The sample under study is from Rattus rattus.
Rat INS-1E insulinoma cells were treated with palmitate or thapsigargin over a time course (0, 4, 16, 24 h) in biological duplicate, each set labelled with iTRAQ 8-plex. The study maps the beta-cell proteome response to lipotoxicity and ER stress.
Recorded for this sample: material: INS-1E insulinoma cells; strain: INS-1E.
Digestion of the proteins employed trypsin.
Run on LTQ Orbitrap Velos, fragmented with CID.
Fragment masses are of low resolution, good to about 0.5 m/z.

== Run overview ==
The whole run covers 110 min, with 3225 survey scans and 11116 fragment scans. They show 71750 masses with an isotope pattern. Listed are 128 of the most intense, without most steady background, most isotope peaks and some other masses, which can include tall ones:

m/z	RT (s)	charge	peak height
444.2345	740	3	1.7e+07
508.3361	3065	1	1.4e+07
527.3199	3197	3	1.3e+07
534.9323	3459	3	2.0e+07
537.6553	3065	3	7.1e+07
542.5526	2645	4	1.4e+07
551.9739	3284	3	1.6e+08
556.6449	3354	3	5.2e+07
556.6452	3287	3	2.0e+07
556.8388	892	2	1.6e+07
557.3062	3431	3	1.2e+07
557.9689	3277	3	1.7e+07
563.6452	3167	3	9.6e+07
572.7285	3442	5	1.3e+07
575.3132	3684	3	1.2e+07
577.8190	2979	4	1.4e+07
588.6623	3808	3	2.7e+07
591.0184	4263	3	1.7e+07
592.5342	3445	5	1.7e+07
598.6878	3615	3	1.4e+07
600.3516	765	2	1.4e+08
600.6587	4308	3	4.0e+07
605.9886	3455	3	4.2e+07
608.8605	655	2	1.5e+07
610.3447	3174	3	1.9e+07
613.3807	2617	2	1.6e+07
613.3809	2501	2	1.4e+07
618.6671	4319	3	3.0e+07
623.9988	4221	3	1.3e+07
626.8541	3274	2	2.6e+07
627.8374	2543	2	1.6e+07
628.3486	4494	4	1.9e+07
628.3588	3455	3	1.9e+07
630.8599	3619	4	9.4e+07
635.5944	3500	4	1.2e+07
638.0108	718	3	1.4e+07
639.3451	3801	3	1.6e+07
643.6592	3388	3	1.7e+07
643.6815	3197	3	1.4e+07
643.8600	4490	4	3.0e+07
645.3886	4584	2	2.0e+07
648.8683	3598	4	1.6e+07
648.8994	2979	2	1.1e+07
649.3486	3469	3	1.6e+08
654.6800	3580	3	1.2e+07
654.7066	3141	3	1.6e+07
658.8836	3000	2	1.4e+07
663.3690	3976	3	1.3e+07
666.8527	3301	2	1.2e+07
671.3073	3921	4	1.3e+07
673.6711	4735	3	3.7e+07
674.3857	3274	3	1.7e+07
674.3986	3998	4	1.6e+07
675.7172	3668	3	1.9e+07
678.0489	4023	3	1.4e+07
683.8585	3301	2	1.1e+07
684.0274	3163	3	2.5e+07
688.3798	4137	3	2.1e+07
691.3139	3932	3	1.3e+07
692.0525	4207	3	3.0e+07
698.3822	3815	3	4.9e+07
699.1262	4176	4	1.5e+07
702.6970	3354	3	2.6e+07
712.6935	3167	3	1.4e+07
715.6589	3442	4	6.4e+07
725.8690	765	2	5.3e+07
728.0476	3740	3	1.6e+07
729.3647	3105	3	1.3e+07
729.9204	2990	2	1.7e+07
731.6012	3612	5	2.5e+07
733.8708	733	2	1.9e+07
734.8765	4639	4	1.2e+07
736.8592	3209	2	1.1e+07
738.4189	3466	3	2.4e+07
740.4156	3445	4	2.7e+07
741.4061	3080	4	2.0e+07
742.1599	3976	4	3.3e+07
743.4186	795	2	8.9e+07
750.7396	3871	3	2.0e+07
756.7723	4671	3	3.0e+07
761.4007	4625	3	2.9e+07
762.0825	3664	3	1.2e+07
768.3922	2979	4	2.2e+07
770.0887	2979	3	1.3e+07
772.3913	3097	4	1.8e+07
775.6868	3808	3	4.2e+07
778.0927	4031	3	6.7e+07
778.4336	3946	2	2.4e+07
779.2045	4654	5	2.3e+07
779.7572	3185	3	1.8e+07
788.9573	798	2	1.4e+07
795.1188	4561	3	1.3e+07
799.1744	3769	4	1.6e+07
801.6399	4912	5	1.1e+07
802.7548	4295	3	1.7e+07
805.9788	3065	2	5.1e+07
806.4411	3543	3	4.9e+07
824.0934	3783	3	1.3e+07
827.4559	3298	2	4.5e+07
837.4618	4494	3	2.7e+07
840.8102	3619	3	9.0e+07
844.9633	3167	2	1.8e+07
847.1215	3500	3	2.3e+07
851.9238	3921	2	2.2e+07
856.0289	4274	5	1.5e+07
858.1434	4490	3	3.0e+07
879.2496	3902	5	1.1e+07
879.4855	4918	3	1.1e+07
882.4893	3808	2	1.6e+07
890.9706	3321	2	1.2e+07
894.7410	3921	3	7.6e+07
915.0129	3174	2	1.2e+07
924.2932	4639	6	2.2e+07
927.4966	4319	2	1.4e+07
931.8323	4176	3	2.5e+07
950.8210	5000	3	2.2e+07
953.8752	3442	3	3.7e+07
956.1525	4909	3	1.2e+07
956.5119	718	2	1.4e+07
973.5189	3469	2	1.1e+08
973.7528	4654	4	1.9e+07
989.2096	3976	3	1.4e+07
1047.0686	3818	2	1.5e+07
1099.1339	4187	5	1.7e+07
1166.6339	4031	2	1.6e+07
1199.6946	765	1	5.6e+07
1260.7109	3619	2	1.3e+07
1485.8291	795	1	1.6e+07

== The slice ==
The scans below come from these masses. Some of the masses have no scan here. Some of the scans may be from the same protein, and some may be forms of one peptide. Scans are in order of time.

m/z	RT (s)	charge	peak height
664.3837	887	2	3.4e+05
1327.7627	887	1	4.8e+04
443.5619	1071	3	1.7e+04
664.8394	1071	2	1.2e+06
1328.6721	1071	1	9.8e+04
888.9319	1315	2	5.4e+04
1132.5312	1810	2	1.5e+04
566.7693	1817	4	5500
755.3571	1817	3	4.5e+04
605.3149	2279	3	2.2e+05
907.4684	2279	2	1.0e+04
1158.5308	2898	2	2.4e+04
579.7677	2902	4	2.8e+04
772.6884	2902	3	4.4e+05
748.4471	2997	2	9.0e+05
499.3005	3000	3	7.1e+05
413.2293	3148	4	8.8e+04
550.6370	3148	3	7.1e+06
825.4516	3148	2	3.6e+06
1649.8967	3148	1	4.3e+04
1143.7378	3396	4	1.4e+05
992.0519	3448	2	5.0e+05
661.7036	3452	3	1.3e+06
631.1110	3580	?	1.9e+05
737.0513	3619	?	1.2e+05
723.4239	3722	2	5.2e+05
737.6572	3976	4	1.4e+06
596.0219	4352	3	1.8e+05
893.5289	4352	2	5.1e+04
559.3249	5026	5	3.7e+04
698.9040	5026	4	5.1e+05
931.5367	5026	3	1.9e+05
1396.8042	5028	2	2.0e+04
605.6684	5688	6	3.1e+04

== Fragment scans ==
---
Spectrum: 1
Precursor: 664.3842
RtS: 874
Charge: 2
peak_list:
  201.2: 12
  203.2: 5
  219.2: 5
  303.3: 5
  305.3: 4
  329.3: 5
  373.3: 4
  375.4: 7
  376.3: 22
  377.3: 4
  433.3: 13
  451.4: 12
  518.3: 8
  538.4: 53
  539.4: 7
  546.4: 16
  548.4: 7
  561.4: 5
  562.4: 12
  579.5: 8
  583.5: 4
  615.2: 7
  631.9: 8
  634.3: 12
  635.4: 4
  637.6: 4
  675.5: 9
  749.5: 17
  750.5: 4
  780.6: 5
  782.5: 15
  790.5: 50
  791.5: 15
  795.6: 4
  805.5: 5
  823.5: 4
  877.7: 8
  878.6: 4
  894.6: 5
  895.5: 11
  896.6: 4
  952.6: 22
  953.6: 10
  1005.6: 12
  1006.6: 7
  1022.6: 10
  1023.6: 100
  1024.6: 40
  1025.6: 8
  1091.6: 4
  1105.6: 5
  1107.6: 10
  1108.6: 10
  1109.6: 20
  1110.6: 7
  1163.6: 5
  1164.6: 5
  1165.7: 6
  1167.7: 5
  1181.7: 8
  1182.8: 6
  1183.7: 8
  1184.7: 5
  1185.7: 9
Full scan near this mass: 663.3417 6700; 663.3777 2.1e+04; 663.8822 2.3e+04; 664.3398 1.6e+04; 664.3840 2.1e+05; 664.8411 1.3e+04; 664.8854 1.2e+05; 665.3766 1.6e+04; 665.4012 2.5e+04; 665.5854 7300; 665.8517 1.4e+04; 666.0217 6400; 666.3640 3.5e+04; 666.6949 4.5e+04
What it could be:
1. [+304.2054]-AGIEDSK[+304.2054] (99%)
Source protein: PCI domain-containing protein 2 (Pcid2, A0ABK0LYJ9, Rattus norvegicus)
Ion assignments: 376.3 b1 | 377.3 b1 iso1 | 433.3 b2 | 451.4 y1 | 518.3 a3 | 538.4 y2 | 539.4 y2 iso1 | 546.4 b3 | 675.5 b4 | 782.5 y4 | 790.5 b5 | 791.5 b5 iso1 | 877.7 b6 | 895.5 y5 | 896.6 y5 iso1 | 952.6 y6 | 953.6 y6 iso1

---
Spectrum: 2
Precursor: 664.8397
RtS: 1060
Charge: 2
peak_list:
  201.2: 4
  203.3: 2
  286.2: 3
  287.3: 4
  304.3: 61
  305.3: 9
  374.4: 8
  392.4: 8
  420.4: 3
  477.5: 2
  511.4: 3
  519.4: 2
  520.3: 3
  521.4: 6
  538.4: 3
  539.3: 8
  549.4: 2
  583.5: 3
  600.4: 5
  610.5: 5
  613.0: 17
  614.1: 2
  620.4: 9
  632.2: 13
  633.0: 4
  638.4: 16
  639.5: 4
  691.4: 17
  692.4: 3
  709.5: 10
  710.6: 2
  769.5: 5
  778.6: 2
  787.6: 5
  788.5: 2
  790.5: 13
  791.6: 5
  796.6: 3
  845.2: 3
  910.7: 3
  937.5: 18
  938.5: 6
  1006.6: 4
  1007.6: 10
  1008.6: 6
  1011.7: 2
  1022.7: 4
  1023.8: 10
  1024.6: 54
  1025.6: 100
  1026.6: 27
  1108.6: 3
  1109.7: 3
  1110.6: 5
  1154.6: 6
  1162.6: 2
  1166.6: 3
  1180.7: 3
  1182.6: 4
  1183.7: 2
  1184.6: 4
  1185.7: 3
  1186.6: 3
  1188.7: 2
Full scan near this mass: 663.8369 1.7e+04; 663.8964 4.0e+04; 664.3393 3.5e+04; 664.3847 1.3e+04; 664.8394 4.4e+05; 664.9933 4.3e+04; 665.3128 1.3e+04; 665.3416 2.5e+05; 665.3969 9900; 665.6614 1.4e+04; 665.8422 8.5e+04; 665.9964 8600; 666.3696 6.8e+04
What it could be:
1. [+304.2054]-SFVASNDER (99%)
Source protein: Plexin-B2 (Plxnb2, A6K7K6, Rattus norvegicus)
Ion assignments: 286.2 y2-H2O | 287.3 y2-NH3 | 304.3 y2 | 392.4 b1 | 511.4 a2 | 521.4 b2-H2O | 539.3 b2 | 610.5 a3 | 620.4 y5 | 638.4 b3 | 639.5 b3 iso1 | 691.4 y6 | 692.4 y6 iso1 | 709.5 b4 | 710.6 b4 iso1 | 778.6 b5-H2O | 790.5 y7 | 791.6 y7 iso1 | 796.6 b5 | 910.7 b6 | 937.5 y8 | 938.5 y8 iso1 | 1007.6 b7-H2O | 1025.6 b7 | 1026.6 b7 iso1 | 1154.6 b8

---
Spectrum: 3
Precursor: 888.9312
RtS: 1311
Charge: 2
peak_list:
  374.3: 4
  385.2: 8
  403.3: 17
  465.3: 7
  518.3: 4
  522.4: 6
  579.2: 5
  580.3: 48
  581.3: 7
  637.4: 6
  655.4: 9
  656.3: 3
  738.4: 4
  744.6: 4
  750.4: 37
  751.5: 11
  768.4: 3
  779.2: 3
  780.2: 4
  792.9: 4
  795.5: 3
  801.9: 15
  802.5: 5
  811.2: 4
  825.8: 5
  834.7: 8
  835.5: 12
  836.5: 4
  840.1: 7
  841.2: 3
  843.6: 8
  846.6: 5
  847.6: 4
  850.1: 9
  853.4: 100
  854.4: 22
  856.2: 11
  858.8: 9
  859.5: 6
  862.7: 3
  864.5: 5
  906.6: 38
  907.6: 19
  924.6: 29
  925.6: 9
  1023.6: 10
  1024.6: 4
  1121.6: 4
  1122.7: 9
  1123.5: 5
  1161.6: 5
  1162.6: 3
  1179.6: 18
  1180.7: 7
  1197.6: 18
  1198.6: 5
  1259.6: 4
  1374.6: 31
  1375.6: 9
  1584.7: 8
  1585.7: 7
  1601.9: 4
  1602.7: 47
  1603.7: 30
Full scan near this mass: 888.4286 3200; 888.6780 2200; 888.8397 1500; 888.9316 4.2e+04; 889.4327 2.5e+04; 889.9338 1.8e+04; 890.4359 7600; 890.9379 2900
What it could be:
1. [+304.2054]-C[+57.0215]DSADLRHDIDR (99%)
Source protein: Mitochondrial fission regulator (Q7TP73, Rattus norvegicus)
Ion assignments: 385.2 y3-H2O | 403.3 y3 | 465.3 b1 | 518.3 y4 | 580.3 b2 | 581.3 b2 iso1 | 637.4 y5-H2O | 655.4 y5 | 656.3 y5 iso1 | 738.4 b4 | 801.9 b11²⁺ | 835.5 b5-H2O | 836.5 b5-H2O iso1 | 853.4 b5 | 854.4 b5 iso1 | 924.6 y7 | 925.6 y7 iso1 | 1122.7 b7 | 1123.5 b7 iso1 | 1179.6 y10-H2O | 1197.6 y10 | 1198.6 y10 iso1 | 1259.6 b8 | 1374.6 b9 | 1375.6 b9 iso1 | 1584.7 b11-H2O | 1602.7 b11 | 1603.7 b11 iso1

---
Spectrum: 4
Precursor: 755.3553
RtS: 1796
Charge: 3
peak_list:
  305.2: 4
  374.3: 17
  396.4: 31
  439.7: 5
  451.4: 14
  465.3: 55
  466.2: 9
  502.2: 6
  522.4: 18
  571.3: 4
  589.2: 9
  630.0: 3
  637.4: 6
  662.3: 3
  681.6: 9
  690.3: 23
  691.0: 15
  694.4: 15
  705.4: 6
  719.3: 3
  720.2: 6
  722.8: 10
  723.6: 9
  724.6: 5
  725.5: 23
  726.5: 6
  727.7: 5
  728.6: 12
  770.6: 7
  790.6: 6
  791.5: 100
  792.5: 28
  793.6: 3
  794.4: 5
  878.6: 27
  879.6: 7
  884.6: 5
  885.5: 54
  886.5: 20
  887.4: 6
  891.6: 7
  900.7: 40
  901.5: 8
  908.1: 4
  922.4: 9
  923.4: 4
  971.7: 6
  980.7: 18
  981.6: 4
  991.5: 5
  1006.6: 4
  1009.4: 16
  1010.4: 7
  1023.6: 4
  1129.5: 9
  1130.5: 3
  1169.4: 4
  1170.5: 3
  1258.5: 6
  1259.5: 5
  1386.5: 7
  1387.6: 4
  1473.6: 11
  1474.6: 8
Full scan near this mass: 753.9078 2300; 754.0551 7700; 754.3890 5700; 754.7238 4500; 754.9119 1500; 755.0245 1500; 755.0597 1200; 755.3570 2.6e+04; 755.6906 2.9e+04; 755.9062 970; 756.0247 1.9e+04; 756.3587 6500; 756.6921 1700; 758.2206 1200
What it could be:
1. [+304.2054]-C[+57.0215]PYC[+57.0215]PM[+15.9949]EQSPGDAK[+304.2054] (99%)
Source protein: Required for meiotic nuclear division 5 homolog A (Rmnd5a, A0ABK0M194, Rattus norvegicus)
Ion assignments: 396.4 y5²⁺ | 439.7 y6²⁺ | 451.4 y1 | 465.3 b1 | 466.2 b1 iso1 | 522.4 y2 | 630.0 b7²⁺ | 637.4 y3 | 681.6 y10-H2O²⁺ | 690.3 y10²⁺ | 694.4 y4 | 725.5 b3 | 726.5 b3 iso1 | 728.6 b9-H2O²⁺ | 770.6 y11²⁺ | 791.5 y5 | 792.5 y5 iso1 | 878.6 y6 | 879.6 y6 iso1 | 885.5 b4 | 886.5 b4 iso1 | 891.6 y13-H2O²⁺ | 900.7 y13²⁺ | 1006.6 y7 | 1129.5 b6 | 1130.5 b6 iso1 | 1258.5 b7 | 1259.5 b7 iso1 | 1386.5 b8 | 1387.6 b8 iso1 | 1473.6 b9 | 1474.6 b9 iso1

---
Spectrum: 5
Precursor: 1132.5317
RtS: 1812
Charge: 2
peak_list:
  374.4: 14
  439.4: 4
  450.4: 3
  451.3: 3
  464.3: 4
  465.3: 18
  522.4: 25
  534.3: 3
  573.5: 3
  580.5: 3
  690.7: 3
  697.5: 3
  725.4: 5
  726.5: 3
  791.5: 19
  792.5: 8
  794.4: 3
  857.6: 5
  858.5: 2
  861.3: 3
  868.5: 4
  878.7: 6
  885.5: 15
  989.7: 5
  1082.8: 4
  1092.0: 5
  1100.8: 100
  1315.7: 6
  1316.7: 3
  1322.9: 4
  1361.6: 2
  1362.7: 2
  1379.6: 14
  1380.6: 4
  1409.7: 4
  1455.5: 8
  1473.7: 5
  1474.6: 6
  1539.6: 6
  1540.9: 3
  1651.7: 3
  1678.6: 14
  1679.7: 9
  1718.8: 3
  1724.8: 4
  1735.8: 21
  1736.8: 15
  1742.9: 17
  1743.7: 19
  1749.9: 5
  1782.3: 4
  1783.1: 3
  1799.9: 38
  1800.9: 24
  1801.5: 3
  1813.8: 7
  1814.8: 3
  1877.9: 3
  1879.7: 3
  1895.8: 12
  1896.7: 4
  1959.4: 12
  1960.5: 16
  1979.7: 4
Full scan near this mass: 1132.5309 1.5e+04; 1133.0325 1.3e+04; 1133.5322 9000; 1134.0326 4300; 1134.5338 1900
The same neutral mass as scan 4, in a different charge state and at about the same time. Recurring here: that scan's b1, b3, b4, b9, y1, y2, y5 and y6.
What it could be:
1. [+304.2054]-C[+57.0215]PYC[+57.0215]PM[+15.9949]EQSPGDAK[+304.2054] (99%)
Source protein: Required for meiotic nuclear division 5 homolog A (Rmnd5a, A0ABK0M194, Rattus norvegicus)
Ion assignments: 451.3 y1 | 465.3 b1 | 522.4 y2 | 534.3 a2 | 697.5 a3 | 725.4 b3 | 726.5 b3 iso1 | 791.5 y5 | 792.5 y5 iso1 | 857.6 a4 | 878.7 y6 | 885.5 b4 | 989.7 y7-NH3 | 1361.6 y10-H2O | 1379.6 y10 | 1380.6 y10 iso1 | 1455.5 b9-H2O | 1473.7 b9 | 1474.6 b9 iso1 | 1539.6 y11 | 1724.8 b12-H2O | 1742.9 b12 | 1743.7 b12 iso1 | 1799.9 y13 | 1800.9 y13 iso1 | 1813.8 b13 | 1814.8 b13 iso1

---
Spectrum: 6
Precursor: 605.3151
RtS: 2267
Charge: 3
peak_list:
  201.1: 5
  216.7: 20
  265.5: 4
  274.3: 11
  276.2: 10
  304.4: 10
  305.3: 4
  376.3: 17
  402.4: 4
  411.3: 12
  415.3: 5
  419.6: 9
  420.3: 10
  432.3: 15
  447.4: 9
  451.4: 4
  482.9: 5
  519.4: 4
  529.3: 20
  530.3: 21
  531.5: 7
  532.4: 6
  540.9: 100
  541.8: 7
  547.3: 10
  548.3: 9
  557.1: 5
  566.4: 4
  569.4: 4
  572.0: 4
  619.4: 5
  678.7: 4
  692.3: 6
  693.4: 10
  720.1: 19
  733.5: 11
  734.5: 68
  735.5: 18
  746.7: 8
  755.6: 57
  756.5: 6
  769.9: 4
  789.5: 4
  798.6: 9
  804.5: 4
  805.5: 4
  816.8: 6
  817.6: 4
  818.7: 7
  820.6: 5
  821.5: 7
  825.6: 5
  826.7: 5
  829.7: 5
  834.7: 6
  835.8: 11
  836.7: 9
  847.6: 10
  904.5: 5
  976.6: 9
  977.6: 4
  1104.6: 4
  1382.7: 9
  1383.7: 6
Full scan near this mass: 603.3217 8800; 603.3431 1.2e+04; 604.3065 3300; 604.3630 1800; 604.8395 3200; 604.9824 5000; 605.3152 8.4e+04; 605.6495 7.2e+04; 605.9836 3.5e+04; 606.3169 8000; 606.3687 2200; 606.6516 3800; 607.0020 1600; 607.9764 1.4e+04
What it could be:
1. [+304.2054]-AATADLEQYDRTR (99%)
Source protein: Nucleobindin-2 (Nucb2, Q9JI85, Rattus norvegicus)
Ion assignments: 216.7 y3²⁺ | 274.3 y4²⁺ or y6-H2O³⁺ | 276.2 y2 | 376.3 b1 | 419.6 y6²⁺ | 432.3 y3 | 447.4 b2 | 529.3 y4-H2O | 530.3 y4-NH3 or b3-H2O | 540.9 y8²⁺ | 547.3 y4 | 619.4 b4 | 693.4 y5-NH3 | 720.1 y12²⁺ | 734.5 b5 | 735.5 b5 iso1 | 769.9 b11²⁺ | 820.6 b12²⁺ | 821.5 y6-NH3 | 847.6 b6 | 976.6 b7 | 977.6 b7 iso1 | 1104.6 b8 | 1382.7 b10 | 1383.7 b10 iso1

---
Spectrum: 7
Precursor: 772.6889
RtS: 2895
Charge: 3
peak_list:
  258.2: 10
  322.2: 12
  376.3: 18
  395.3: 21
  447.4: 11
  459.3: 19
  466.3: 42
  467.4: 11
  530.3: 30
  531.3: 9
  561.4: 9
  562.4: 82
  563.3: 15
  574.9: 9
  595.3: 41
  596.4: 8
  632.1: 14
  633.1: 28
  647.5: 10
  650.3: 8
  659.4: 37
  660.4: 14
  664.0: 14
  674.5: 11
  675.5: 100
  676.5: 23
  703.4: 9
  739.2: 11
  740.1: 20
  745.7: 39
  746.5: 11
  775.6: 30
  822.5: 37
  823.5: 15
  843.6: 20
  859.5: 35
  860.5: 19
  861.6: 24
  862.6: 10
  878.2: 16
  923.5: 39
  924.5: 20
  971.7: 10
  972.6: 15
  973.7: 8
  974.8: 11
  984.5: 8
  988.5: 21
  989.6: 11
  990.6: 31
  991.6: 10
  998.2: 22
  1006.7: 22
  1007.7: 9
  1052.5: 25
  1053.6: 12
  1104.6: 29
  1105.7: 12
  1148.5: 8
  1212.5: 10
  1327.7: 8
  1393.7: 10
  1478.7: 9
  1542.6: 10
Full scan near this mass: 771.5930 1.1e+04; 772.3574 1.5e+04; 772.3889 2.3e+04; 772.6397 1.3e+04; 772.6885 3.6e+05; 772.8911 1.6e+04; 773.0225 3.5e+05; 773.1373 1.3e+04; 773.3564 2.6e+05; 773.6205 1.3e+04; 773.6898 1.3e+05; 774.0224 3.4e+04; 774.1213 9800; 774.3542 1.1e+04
What it could be:
1. [+304.2054]-AADLVSENC[+57.0215]ETYEAHM[+15.9949]R (99%)
Source protein: Selenocysteine lyase (Scly, Q68FT9, Rattus norvegicus)
Ion assignments: 322.2 y2 | 376.3 b1 | 447.4 b2 | 459.3 y3 | 530.3 y4 | 531.3 y4 iso1 | 562.4 b3 | 563.3 b3 iso1 | 633.1 b9²⁺ | 647.5 a4 | 659.4 y5 | 660.4 y5 iso1 | 664.0 y10²⁺ | 675.5 b4 | 676.5 b4 iso1 | 739.2 b11-H2O²⁺ | 822.5 y6 | 823.5 y6 iso1 | 843.6 b6-H2O | 861.6 b6 | 862.6 b6 iso1 | 878.2 y14²⁺ | 923.5 y7 | 924.5 y7 iso1 | 972.6 b7-H2O | 973.7 b7-H2O iso1 | 990.6 b7 | 991.6 b7 iso1 | 998.2 b15²⁺ | 1052.5 y8 | 1053.6 y8 iso1 | 1104.6 b8 | 1105.7 b8 iso1 | 1212.5 y9 | 1393.7 b10 | 1542.6 y12

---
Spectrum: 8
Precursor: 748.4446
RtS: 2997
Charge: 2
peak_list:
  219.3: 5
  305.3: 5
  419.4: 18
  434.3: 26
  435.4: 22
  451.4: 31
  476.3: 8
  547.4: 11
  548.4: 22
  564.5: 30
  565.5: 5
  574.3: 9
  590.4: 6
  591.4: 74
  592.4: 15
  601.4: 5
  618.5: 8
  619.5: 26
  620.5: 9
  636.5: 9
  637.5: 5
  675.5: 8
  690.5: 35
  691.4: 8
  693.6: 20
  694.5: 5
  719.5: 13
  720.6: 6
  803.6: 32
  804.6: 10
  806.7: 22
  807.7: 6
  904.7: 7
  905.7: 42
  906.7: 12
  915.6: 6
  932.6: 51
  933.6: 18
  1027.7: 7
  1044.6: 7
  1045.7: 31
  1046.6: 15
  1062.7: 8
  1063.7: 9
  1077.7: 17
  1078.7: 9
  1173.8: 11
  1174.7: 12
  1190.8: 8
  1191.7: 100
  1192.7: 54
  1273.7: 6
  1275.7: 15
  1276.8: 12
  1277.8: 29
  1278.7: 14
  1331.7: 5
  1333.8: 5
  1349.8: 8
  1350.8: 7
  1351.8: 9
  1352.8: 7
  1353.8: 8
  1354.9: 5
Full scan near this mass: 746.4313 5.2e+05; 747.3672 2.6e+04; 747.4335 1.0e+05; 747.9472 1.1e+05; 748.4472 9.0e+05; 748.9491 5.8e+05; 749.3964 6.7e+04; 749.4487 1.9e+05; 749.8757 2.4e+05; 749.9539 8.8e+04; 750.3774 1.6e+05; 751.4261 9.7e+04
What it could be:
1. [+304.2054]-NGDVIELK[+304.2054] (90%)
Source protein: Tyrosine-protein phosphatase non-receptor type 11 (Ptpn11, P41499, Rattus norvegicus)
Ion assignments: 419.4 b1 | 434.3 y1-NH3 | 451.4 y1 | 476.3 b2 | 547.4 y2-NH3 | 564.5 y2 | 565.5 y2 iso1 | 574.3 b3-NH3 | 591.4 b3 | 592.4 b3 iso1 | 675.5 y3-H2O | 690.5 b4 | 691.4 b4 iso1 | 693.6 y3 | 694.5 y3 iso1 | 803.6 b5 | 804.6 b5 iso1 | 806.7 y4 | 807.7 y4 iso1 | 905.7 y5 | 906.7 y5 iso1 | 915.6 b6-NH3 | 932.6 b6 | 933.6 b6 iso1 | 1027.7 b7-H2O | 1045.7 b7 | 1046.6 b7 iso1 | 1077.7 y7 | 1078.7 y7 iso1

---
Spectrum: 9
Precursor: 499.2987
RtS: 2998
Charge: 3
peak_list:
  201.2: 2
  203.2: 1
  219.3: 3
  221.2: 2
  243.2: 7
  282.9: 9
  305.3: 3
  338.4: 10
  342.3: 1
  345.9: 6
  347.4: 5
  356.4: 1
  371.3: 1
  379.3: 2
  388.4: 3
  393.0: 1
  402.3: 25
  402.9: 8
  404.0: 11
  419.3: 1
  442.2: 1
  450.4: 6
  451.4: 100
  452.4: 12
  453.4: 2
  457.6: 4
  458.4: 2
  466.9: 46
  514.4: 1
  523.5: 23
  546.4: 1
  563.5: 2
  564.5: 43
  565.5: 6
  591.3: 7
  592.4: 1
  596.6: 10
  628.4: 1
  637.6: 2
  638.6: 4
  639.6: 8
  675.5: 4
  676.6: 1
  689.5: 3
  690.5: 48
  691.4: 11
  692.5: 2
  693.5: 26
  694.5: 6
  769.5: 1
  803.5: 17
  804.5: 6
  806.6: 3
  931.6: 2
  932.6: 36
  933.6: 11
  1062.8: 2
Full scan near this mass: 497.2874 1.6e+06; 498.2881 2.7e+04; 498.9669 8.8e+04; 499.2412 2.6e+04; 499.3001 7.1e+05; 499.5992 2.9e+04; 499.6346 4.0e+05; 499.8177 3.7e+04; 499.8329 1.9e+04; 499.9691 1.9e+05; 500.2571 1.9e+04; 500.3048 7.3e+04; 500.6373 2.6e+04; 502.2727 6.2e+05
The same neutral mass as scan 8, at another charge and at about the same time. Recurring here: scan 8's b3, b4, b5, b6, y1, y2, y3 and y4.
What it could be:
1. [+304.2054]-NGDVIELK[+304.2054] (90%)
Source protein: Tyrosine-protein phosphatase non-receptor type 11 (Ptpn11, P41499, Rattus norvegicus)
Ion assignments: 282.9 y2²⁺ | 345.9 b4²⁺ | 347.4 y3²⁺ | 402.3 b5²⁺ | 404.0 y4²⁺ | 419.3 b1 | 451.4 y1 | 452.4 y1 iso1 | 466.9 b6²⁺ | 523.5 b7²⁺ | 563.5 a3 | 564.5 y2 | 565.5 y2 iso1 | 591.3 b3 | 592.4 b3 iso1 | 675.5 y3-H2O | 676.6 y3-H2O iso1 | 690.5 b4 | 691.4 b4 iso1 | 693.5 y3 | 694.5 y3 iso1 | 803.5 b5 | 804.5 b5 iso1 | 806.6 y4 | 932.6 b6 | 933.6 b6 iso1

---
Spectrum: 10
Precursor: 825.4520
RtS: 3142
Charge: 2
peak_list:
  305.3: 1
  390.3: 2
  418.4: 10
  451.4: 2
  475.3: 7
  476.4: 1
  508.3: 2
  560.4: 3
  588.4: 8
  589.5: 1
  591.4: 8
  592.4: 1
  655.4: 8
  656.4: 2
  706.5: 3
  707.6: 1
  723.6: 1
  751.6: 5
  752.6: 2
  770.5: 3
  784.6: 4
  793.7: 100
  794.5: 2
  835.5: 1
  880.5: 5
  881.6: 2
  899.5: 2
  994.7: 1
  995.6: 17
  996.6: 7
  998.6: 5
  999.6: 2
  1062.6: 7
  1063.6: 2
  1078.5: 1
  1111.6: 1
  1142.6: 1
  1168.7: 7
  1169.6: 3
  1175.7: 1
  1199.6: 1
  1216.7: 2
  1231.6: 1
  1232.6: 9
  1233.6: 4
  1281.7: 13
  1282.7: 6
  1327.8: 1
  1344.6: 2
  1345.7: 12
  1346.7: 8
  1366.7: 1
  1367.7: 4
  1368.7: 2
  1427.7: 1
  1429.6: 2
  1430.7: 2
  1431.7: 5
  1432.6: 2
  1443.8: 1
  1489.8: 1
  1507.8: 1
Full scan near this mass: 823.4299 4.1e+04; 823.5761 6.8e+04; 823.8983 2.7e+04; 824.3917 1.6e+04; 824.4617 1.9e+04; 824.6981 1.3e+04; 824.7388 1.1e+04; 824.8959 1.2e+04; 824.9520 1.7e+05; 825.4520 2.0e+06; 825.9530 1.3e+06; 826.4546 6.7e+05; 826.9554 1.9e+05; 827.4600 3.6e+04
What it could be:
1. [+304.2054]-LGIYEDM[+15.9949]GK[+304.2054] (99%)
Source protein: Alpha-N-acetylgalactosaminidase (Naga, Q66H12, Rattus norvegicus)
Ion assignments: 418.4 b1 | 451.4 y1 | 475.3 b2 | 476.4 b2 iso1 | 560.4 a3 | 588.4 b3 | 589.5 b3 iso1 | 655.4 y3 | 656.4 y3 iso1 | 751.6 b4 | 752.6 b4 iso1 | 770.5 y4 | 880.5 b5 | 881.6 b5 iso1 | 899.5 y5 | 995.6 b6 | 996.6 b6 iso1 | 1062.6 y6 | 1063.6 y6 iso1 | 1142.6 b7 | 1199.6 b8 | 1232.6 y8 | 1233.6 y8 iso1

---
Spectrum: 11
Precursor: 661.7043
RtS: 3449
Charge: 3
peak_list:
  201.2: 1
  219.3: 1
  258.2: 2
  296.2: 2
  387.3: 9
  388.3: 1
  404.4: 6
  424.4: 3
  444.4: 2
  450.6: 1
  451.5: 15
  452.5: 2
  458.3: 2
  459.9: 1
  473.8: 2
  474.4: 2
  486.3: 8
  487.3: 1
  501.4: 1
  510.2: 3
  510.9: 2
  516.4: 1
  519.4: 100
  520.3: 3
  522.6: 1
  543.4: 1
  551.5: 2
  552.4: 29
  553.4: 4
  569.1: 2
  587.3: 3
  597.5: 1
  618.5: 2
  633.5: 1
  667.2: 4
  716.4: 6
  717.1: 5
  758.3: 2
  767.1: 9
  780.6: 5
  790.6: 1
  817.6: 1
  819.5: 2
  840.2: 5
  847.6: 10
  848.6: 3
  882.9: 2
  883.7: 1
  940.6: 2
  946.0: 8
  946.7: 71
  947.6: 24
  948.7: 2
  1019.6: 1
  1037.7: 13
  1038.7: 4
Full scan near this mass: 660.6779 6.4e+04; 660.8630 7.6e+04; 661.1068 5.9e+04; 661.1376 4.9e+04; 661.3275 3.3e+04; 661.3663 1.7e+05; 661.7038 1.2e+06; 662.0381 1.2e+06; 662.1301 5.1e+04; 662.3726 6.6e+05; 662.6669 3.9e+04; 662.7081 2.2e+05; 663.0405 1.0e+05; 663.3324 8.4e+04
What it could be:
1. [+304.2054]-VTLNDVPC[+57.0215]EVTK[+304.2054] (99%)
Source protein: Plexin-B2 (Plxnb2, A6K7K6, Rattus norvegicus)
Ion assignments: 404.4 b1 | 451.5 y1 | 452.5 y1 iso1 | 473.8 b6²⁺ | 519.4 y6²⁺ | 552.4 y2 | 553.4 y2 iso1 | 569.1 y7²⁺ | 667.2 b9²⁺ | 767.1 b11²⁺ | 780.6 y4 | 847.6 b5 | 848.6 b5 iso1 | 946.7 b6 | 947.6 b6 iso1 | 1037.7 y6 | 1038.7 y6 iso1

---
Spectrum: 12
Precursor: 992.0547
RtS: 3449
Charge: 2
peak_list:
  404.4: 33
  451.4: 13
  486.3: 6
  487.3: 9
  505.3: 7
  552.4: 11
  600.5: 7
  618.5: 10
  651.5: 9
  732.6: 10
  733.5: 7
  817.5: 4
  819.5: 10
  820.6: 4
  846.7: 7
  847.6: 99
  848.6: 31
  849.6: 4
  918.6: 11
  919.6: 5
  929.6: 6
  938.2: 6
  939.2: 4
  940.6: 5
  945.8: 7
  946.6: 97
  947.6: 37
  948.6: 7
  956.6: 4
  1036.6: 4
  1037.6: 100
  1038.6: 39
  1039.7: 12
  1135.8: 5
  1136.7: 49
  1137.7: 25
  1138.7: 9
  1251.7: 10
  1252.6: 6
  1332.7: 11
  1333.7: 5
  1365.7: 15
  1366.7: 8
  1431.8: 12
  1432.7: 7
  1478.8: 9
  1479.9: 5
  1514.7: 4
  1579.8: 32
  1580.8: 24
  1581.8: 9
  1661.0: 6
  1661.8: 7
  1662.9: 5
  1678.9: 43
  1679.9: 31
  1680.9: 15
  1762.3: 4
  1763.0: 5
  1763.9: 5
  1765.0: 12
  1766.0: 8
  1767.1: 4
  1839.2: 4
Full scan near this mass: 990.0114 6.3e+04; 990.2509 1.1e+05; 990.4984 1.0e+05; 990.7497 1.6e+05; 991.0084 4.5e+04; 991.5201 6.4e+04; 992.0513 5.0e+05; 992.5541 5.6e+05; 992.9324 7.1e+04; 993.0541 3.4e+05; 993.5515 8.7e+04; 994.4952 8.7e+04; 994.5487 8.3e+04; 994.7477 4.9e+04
The same neutral mass as scan 11, at another charge and at about the same time. The peaks in common include scan 11's b1, b5, b6, y1, y2 and y6.
What it could be:
1. [+304.2054]-VTLNDVPC[+57.0215]EVTK[+304.2054] (99%)
Source protein: Plexin-B2 (Plxnb2, A6K7K6, Rattus norvegicus)
Ion assignments: 404.4 b1 | 451.4 y1 | 487.3 b2-H2O | 505.3 b2 | 552.4 y2 | 600.5 b3-H2O | 618.5 b3 | 651.5 y3 | 732.6 b4 | 819.5 a5 | 847.6 b5 | 848.6 b5 iso1 | 918.6 a6 | 929.6 b6-NH3 | 940.6 y5 | 946.6 b6 | 947.6 b6 iso1 | 1037.6 y6 | 1038.6 y6 iso1 | 1136.7 y7 | 1137.7 y7 iso1 | 1251.7 y8 | 1252.6 y8 iso1 | 1332.7 b9 | 1333.7 b9 iso1 | 1365.7 y9 | 1366.7 y9 iso1 | 1431.8 b10 | 1432.7 b10 iso1 | 1478.8 y10 | 1479.9 y10 iso1 | 1514.7 b11-H2O | 1579.8 y11 | 1580.8 y11 iso1

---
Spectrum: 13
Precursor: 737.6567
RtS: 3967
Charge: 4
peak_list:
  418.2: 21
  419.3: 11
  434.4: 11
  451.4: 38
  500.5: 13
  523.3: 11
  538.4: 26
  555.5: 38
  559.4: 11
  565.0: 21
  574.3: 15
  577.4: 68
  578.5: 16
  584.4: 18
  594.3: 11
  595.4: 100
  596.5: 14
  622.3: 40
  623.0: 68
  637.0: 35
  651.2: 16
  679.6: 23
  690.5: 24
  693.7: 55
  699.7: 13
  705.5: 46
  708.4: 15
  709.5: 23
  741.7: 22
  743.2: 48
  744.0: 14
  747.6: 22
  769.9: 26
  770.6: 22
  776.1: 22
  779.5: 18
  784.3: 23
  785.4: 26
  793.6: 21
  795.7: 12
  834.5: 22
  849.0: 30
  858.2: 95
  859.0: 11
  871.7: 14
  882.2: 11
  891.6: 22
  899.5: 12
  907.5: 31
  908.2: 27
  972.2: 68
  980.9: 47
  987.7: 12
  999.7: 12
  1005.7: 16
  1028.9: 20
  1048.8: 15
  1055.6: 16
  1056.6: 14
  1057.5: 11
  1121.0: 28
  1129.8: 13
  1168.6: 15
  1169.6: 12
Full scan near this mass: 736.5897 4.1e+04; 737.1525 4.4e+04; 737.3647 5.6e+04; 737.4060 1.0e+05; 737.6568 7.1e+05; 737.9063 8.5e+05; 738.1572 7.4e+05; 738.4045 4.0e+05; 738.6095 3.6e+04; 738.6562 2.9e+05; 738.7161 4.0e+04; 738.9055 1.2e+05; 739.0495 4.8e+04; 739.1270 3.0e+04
What it could be: no peptide assigned

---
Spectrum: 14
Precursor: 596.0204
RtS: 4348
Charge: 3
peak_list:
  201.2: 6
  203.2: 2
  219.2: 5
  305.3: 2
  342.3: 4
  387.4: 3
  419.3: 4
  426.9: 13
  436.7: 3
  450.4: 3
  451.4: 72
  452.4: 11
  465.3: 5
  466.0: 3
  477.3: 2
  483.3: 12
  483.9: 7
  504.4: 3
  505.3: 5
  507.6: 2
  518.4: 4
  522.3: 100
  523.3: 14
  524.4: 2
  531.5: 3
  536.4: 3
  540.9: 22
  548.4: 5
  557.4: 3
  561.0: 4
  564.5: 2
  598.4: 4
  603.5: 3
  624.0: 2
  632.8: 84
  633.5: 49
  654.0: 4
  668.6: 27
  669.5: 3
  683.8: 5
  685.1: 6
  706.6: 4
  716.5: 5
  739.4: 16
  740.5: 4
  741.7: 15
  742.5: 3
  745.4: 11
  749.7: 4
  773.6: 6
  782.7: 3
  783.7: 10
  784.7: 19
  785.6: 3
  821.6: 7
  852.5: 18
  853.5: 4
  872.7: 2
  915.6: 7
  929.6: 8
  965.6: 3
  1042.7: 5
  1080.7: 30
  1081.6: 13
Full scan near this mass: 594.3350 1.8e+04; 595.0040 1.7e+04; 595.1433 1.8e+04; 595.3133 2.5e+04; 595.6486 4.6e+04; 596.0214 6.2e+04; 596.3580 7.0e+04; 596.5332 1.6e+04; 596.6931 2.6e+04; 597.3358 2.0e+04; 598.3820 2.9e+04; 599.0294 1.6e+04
What it could be:
1. [+304.2054]-DGVYILDLAAK[+304.2054] (99%)
Source protein: ATP-citrate synthase (Acly, P16638, Rattus norvegicus)
Ion assignments: 426.9 b5²⁺ | 451.4 y1 | 452.4 y1 iso1 | 477.3 b2 | 483.3 b6²⁺ | 504.4 y2-H2O | 522.3 y2 | 523.3 y2 iso1 | 540.9 b7²⁺ | 548.4 a3 | 632.8 b9²⁺ | 668.6 b10²⁺ | 706.6 y4 | 739.4 b4 | 740.5 b4 iso1 | 821.6 y5 | 852.5 b5 | 853.5 b5 iso1 | 965.6 b6 | 1080.7 b7 | 1081.6 b7 iso1

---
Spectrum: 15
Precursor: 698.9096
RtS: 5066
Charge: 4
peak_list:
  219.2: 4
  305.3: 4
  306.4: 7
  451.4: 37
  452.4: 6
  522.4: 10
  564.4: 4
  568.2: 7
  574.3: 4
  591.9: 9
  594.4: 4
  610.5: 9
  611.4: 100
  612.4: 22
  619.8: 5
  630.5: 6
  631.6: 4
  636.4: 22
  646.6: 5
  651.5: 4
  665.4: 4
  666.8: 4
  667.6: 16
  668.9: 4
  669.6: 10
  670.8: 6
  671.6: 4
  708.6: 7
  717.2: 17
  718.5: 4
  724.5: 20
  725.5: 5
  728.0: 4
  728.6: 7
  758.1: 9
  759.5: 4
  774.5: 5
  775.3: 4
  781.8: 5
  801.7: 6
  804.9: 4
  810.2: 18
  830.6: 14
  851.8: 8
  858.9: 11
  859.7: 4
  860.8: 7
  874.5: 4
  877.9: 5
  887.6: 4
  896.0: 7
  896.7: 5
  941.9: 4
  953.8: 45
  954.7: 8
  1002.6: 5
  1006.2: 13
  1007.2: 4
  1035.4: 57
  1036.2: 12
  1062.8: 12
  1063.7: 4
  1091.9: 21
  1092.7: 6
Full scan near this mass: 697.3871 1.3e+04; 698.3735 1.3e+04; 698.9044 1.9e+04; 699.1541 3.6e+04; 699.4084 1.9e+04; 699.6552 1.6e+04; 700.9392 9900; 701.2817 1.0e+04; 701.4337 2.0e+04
What it could be:
1. [+304.2054]-ILDLAAK[+304.2054]VDATADYIC[+57.0215]K[+304.2054] (90%)
Source protein: ATP-citrate synthase (Acly, P16638, Rattus norvegicus)
Ion assignments: 451.4 y1 | 452.4 y1 iso1 | 594.4 y2-NH3 | 611.4 y2 | 612.4 y2 iso1 | 646.6 b3 | 667.6 b7²⁺ | 717.2 b8²⁺ | 724.5 y3 | 725.5 y3 iso1 | 759.5 b4 | 810.2 b10²⁺ | 830.6 b5 | 860.8 b11²⁺ | 887.6 y4 | 953.8 b13²⁺ | 1002.6 y5 | 1035.4 b14²⁺ | 1091.9 b15²⁺

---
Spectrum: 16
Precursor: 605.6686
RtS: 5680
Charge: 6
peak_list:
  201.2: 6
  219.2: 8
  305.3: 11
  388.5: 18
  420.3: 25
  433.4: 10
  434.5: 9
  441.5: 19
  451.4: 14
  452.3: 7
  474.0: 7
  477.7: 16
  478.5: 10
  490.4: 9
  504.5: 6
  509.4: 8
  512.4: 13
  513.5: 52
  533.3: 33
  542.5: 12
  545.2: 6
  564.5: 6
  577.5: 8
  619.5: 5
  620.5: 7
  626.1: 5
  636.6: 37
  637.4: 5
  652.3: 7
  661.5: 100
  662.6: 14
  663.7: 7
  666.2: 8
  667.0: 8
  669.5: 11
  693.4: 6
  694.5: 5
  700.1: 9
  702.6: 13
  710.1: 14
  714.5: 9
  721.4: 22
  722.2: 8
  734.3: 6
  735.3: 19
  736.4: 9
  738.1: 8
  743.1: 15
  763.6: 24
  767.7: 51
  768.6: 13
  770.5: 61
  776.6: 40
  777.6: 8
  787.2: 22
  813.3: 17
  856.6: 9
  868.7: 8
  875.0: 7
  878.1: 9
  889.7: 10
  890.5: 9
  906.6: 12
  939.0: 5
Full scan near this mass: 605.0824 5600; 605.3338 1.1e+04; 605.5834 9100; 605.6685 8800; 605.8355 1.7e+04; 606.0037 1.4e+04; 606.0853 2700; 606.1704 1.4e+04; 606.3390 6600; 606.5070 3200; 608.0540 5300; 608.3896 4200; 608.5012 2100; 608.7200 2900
What it could be:
1. [+304.2054]-DIQDLK[+304.2054]FGVEQDVDM[+15.9949]VFASFIRK[+304.2054] (99%)
Source protein: Pyruvate kinase PKM (Pkm, P11980, Rattus norvegicus)
Ion assignments: 420.3 b1 | 433.4 y1-H2O | 451.4 y1 | 513.5 y6²⁺ | 533.3 b2 | 626.1 y13³⁺ | 636.6 y8²⁺ | 661.5 b3 | 662.6 b3 iso1 | 702.6 y3-H2O | 710.1 y9²⁺ | 735.3 b7²⁺ | 763.6 b8²⁺ | 767.7 y10²⁺ | 770.5 y17³⁺ | 776.6 b4 | 777.6 b4 iso1 | 813.3 b9²⁺ | 889.7 b5

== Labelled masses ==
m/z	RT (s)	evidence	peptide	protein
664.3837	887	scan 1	[+304.2054]-AGIEDSK[+304.2054]	Pcid2
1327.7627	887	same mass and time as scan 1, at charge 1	[+304.2054]-AGIEDSK[+304.2054]	Pcid2
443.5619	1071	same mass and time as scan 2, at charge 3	[+304.2054]-SFVASNDER	Plxnb2
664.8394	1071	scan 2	[+304.2054]-SFVASNDER	Plxnb2
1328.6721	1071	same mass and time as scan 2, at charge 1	[+304.2054]-SFVASNDER	Plxnb2
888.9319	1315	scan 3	[+304.2054]-C[+57.0215]DSADLRHDIDR	Mitochondrial fission regulator (Q7TP73)
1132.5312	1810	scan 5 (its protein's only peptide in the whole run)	[+304.2054]-C[+57.0215]PYC[+57.0215]PM[+15.9949]EQSPGDAK[+304.2054]	Rmnd5a (rests on one peptide)
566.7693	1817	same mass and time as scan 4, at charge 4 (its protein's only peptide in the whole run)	[+304.2054]-C[+57.0215]PYC[+57.0215]PM[+15.9949]EQSPGDAK[+304.2054]	Rmnd5a (rests on one peptide)
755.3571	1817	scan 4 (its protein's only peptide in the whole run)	[+304.2054]-C[+57.0215]PYC[+57.0215]PM[+15.9949]EQSPGDAK[+304.2054]	Rmnd5a (rests on one peptide)
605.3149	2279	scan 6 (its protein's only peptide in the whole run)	[+304.2054]-AATADLEQYDRTR	Nucb2 (rests on one peptide)
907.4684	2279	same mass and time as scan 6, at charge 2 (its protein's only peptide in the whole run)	[+304.2054]-AATADLEQYDRTR	Nucb2 (rests on one peptide)
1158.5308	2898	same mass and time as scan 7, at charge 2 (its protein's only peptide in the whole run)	[+304.2054]-AADLVSENC[+57.0215]ETYEAHM[+15.9949]R	Scly (rests on one peptide)
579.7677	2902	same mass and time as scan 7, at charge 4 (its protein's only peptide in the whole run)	[+304.2054]-AADLVSENC[+57.0215]ETYEAHM[+15.9949]R	Scly (rests on one peptide)
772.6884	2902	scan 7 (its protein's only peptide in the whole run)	[+304.2054]-AADLVSENC[+57.0215]ETYEAHM[+15.9949]R	Scly (rests on one peptide)
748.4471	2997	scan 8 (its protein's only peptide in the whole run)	[+304.2054]-NGDVIELK[+304.2054]	Ptpn11 (rests on one peptide)
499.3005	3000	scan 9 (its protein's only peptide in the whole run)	[+304.2054]-NGDVIELK[+304.2054]	Ptpn11 (rests on one peptide)
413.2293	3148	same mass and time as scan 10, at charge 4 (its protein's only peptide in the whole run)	[+304.2054]-LGIYEDM[+15.9949]GK[+304.2054]	Naga (rests on one peptide)
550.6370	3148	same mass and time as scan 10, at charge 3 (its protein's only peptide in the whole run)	[+304.2054]-LGIYEDM[+15.9949]GK[+304.2054]	Naga (rests on one peptide)
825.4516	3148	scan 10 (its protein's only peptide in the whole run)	[+304.2054]-LGIYEDM[+15.9949]GK[+304.2054]	Naga (rests on one peptide)
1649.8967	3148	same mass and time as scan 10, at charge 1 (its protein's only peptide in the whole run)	[+304.2054]-LGIYEDM[+15.9949]GK[+304.2054]	Naga (rests on one peptide)
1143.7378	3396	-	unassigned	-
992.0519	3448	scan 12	[+304.2054]-VTLNDVPC[+57.0215]EVTK[+304.2054]	Plxnb2
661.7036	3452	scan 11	[+304.2054]-VTLNDVPC[+57.0215]EVTK[+304.2054]	Plxnb2
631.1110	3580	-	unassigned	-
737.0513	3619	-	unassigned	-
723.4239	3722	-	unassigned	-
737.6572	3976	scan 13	unassigned	-
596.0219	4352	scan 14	[+304.2054]-DGVYILDLAAK[+304.2054]	Acly
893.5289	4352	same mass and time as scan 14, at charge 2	[+304.2054]-DGVYILDLAAK[+304.2054]	Acly
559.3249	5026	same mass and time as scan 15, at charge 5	[+304.2054]-ILDLAAK[+304.2054]VDATADYIC[+57.0215]K[+304.2054]	Acly
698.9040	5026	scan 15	[+304.2054]-ILDLAAK[+304.2054]VDATADYIC[+57.0215]K[+304.2054]	Acly
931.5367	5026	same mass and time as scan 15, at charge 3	[+304.2054]-ILDLAAK[+304.2054]VDATADYIC[+57.0215]K[+304.2054]	Acly
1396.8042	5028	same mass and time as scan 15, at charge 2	[+304.2054]-ILDLAAK[+304.2054]VDATADYIC[+57.0215]K[+304.2054]	Acly
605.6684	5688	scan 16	[+304.2054]-DIQDLK[+304.2054]FGVEQDVDM[+15.9949]VFASFIRK[+304.2054]	Pkm

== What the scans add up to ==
- Scans 2, 11 and 12: 2 peptides of Plexin-B2 (Plxnb2, A6K7K6, Rattus norvegicus). These scans cover residues 142-150 and 933-944 of its 1841 residues.
- Scans 14 and 15: 2 peptides of ATP-citrate synthase (Acly, P16638, Rattus norvegicus). These scans cover residues 210-230 of its 1100 residues.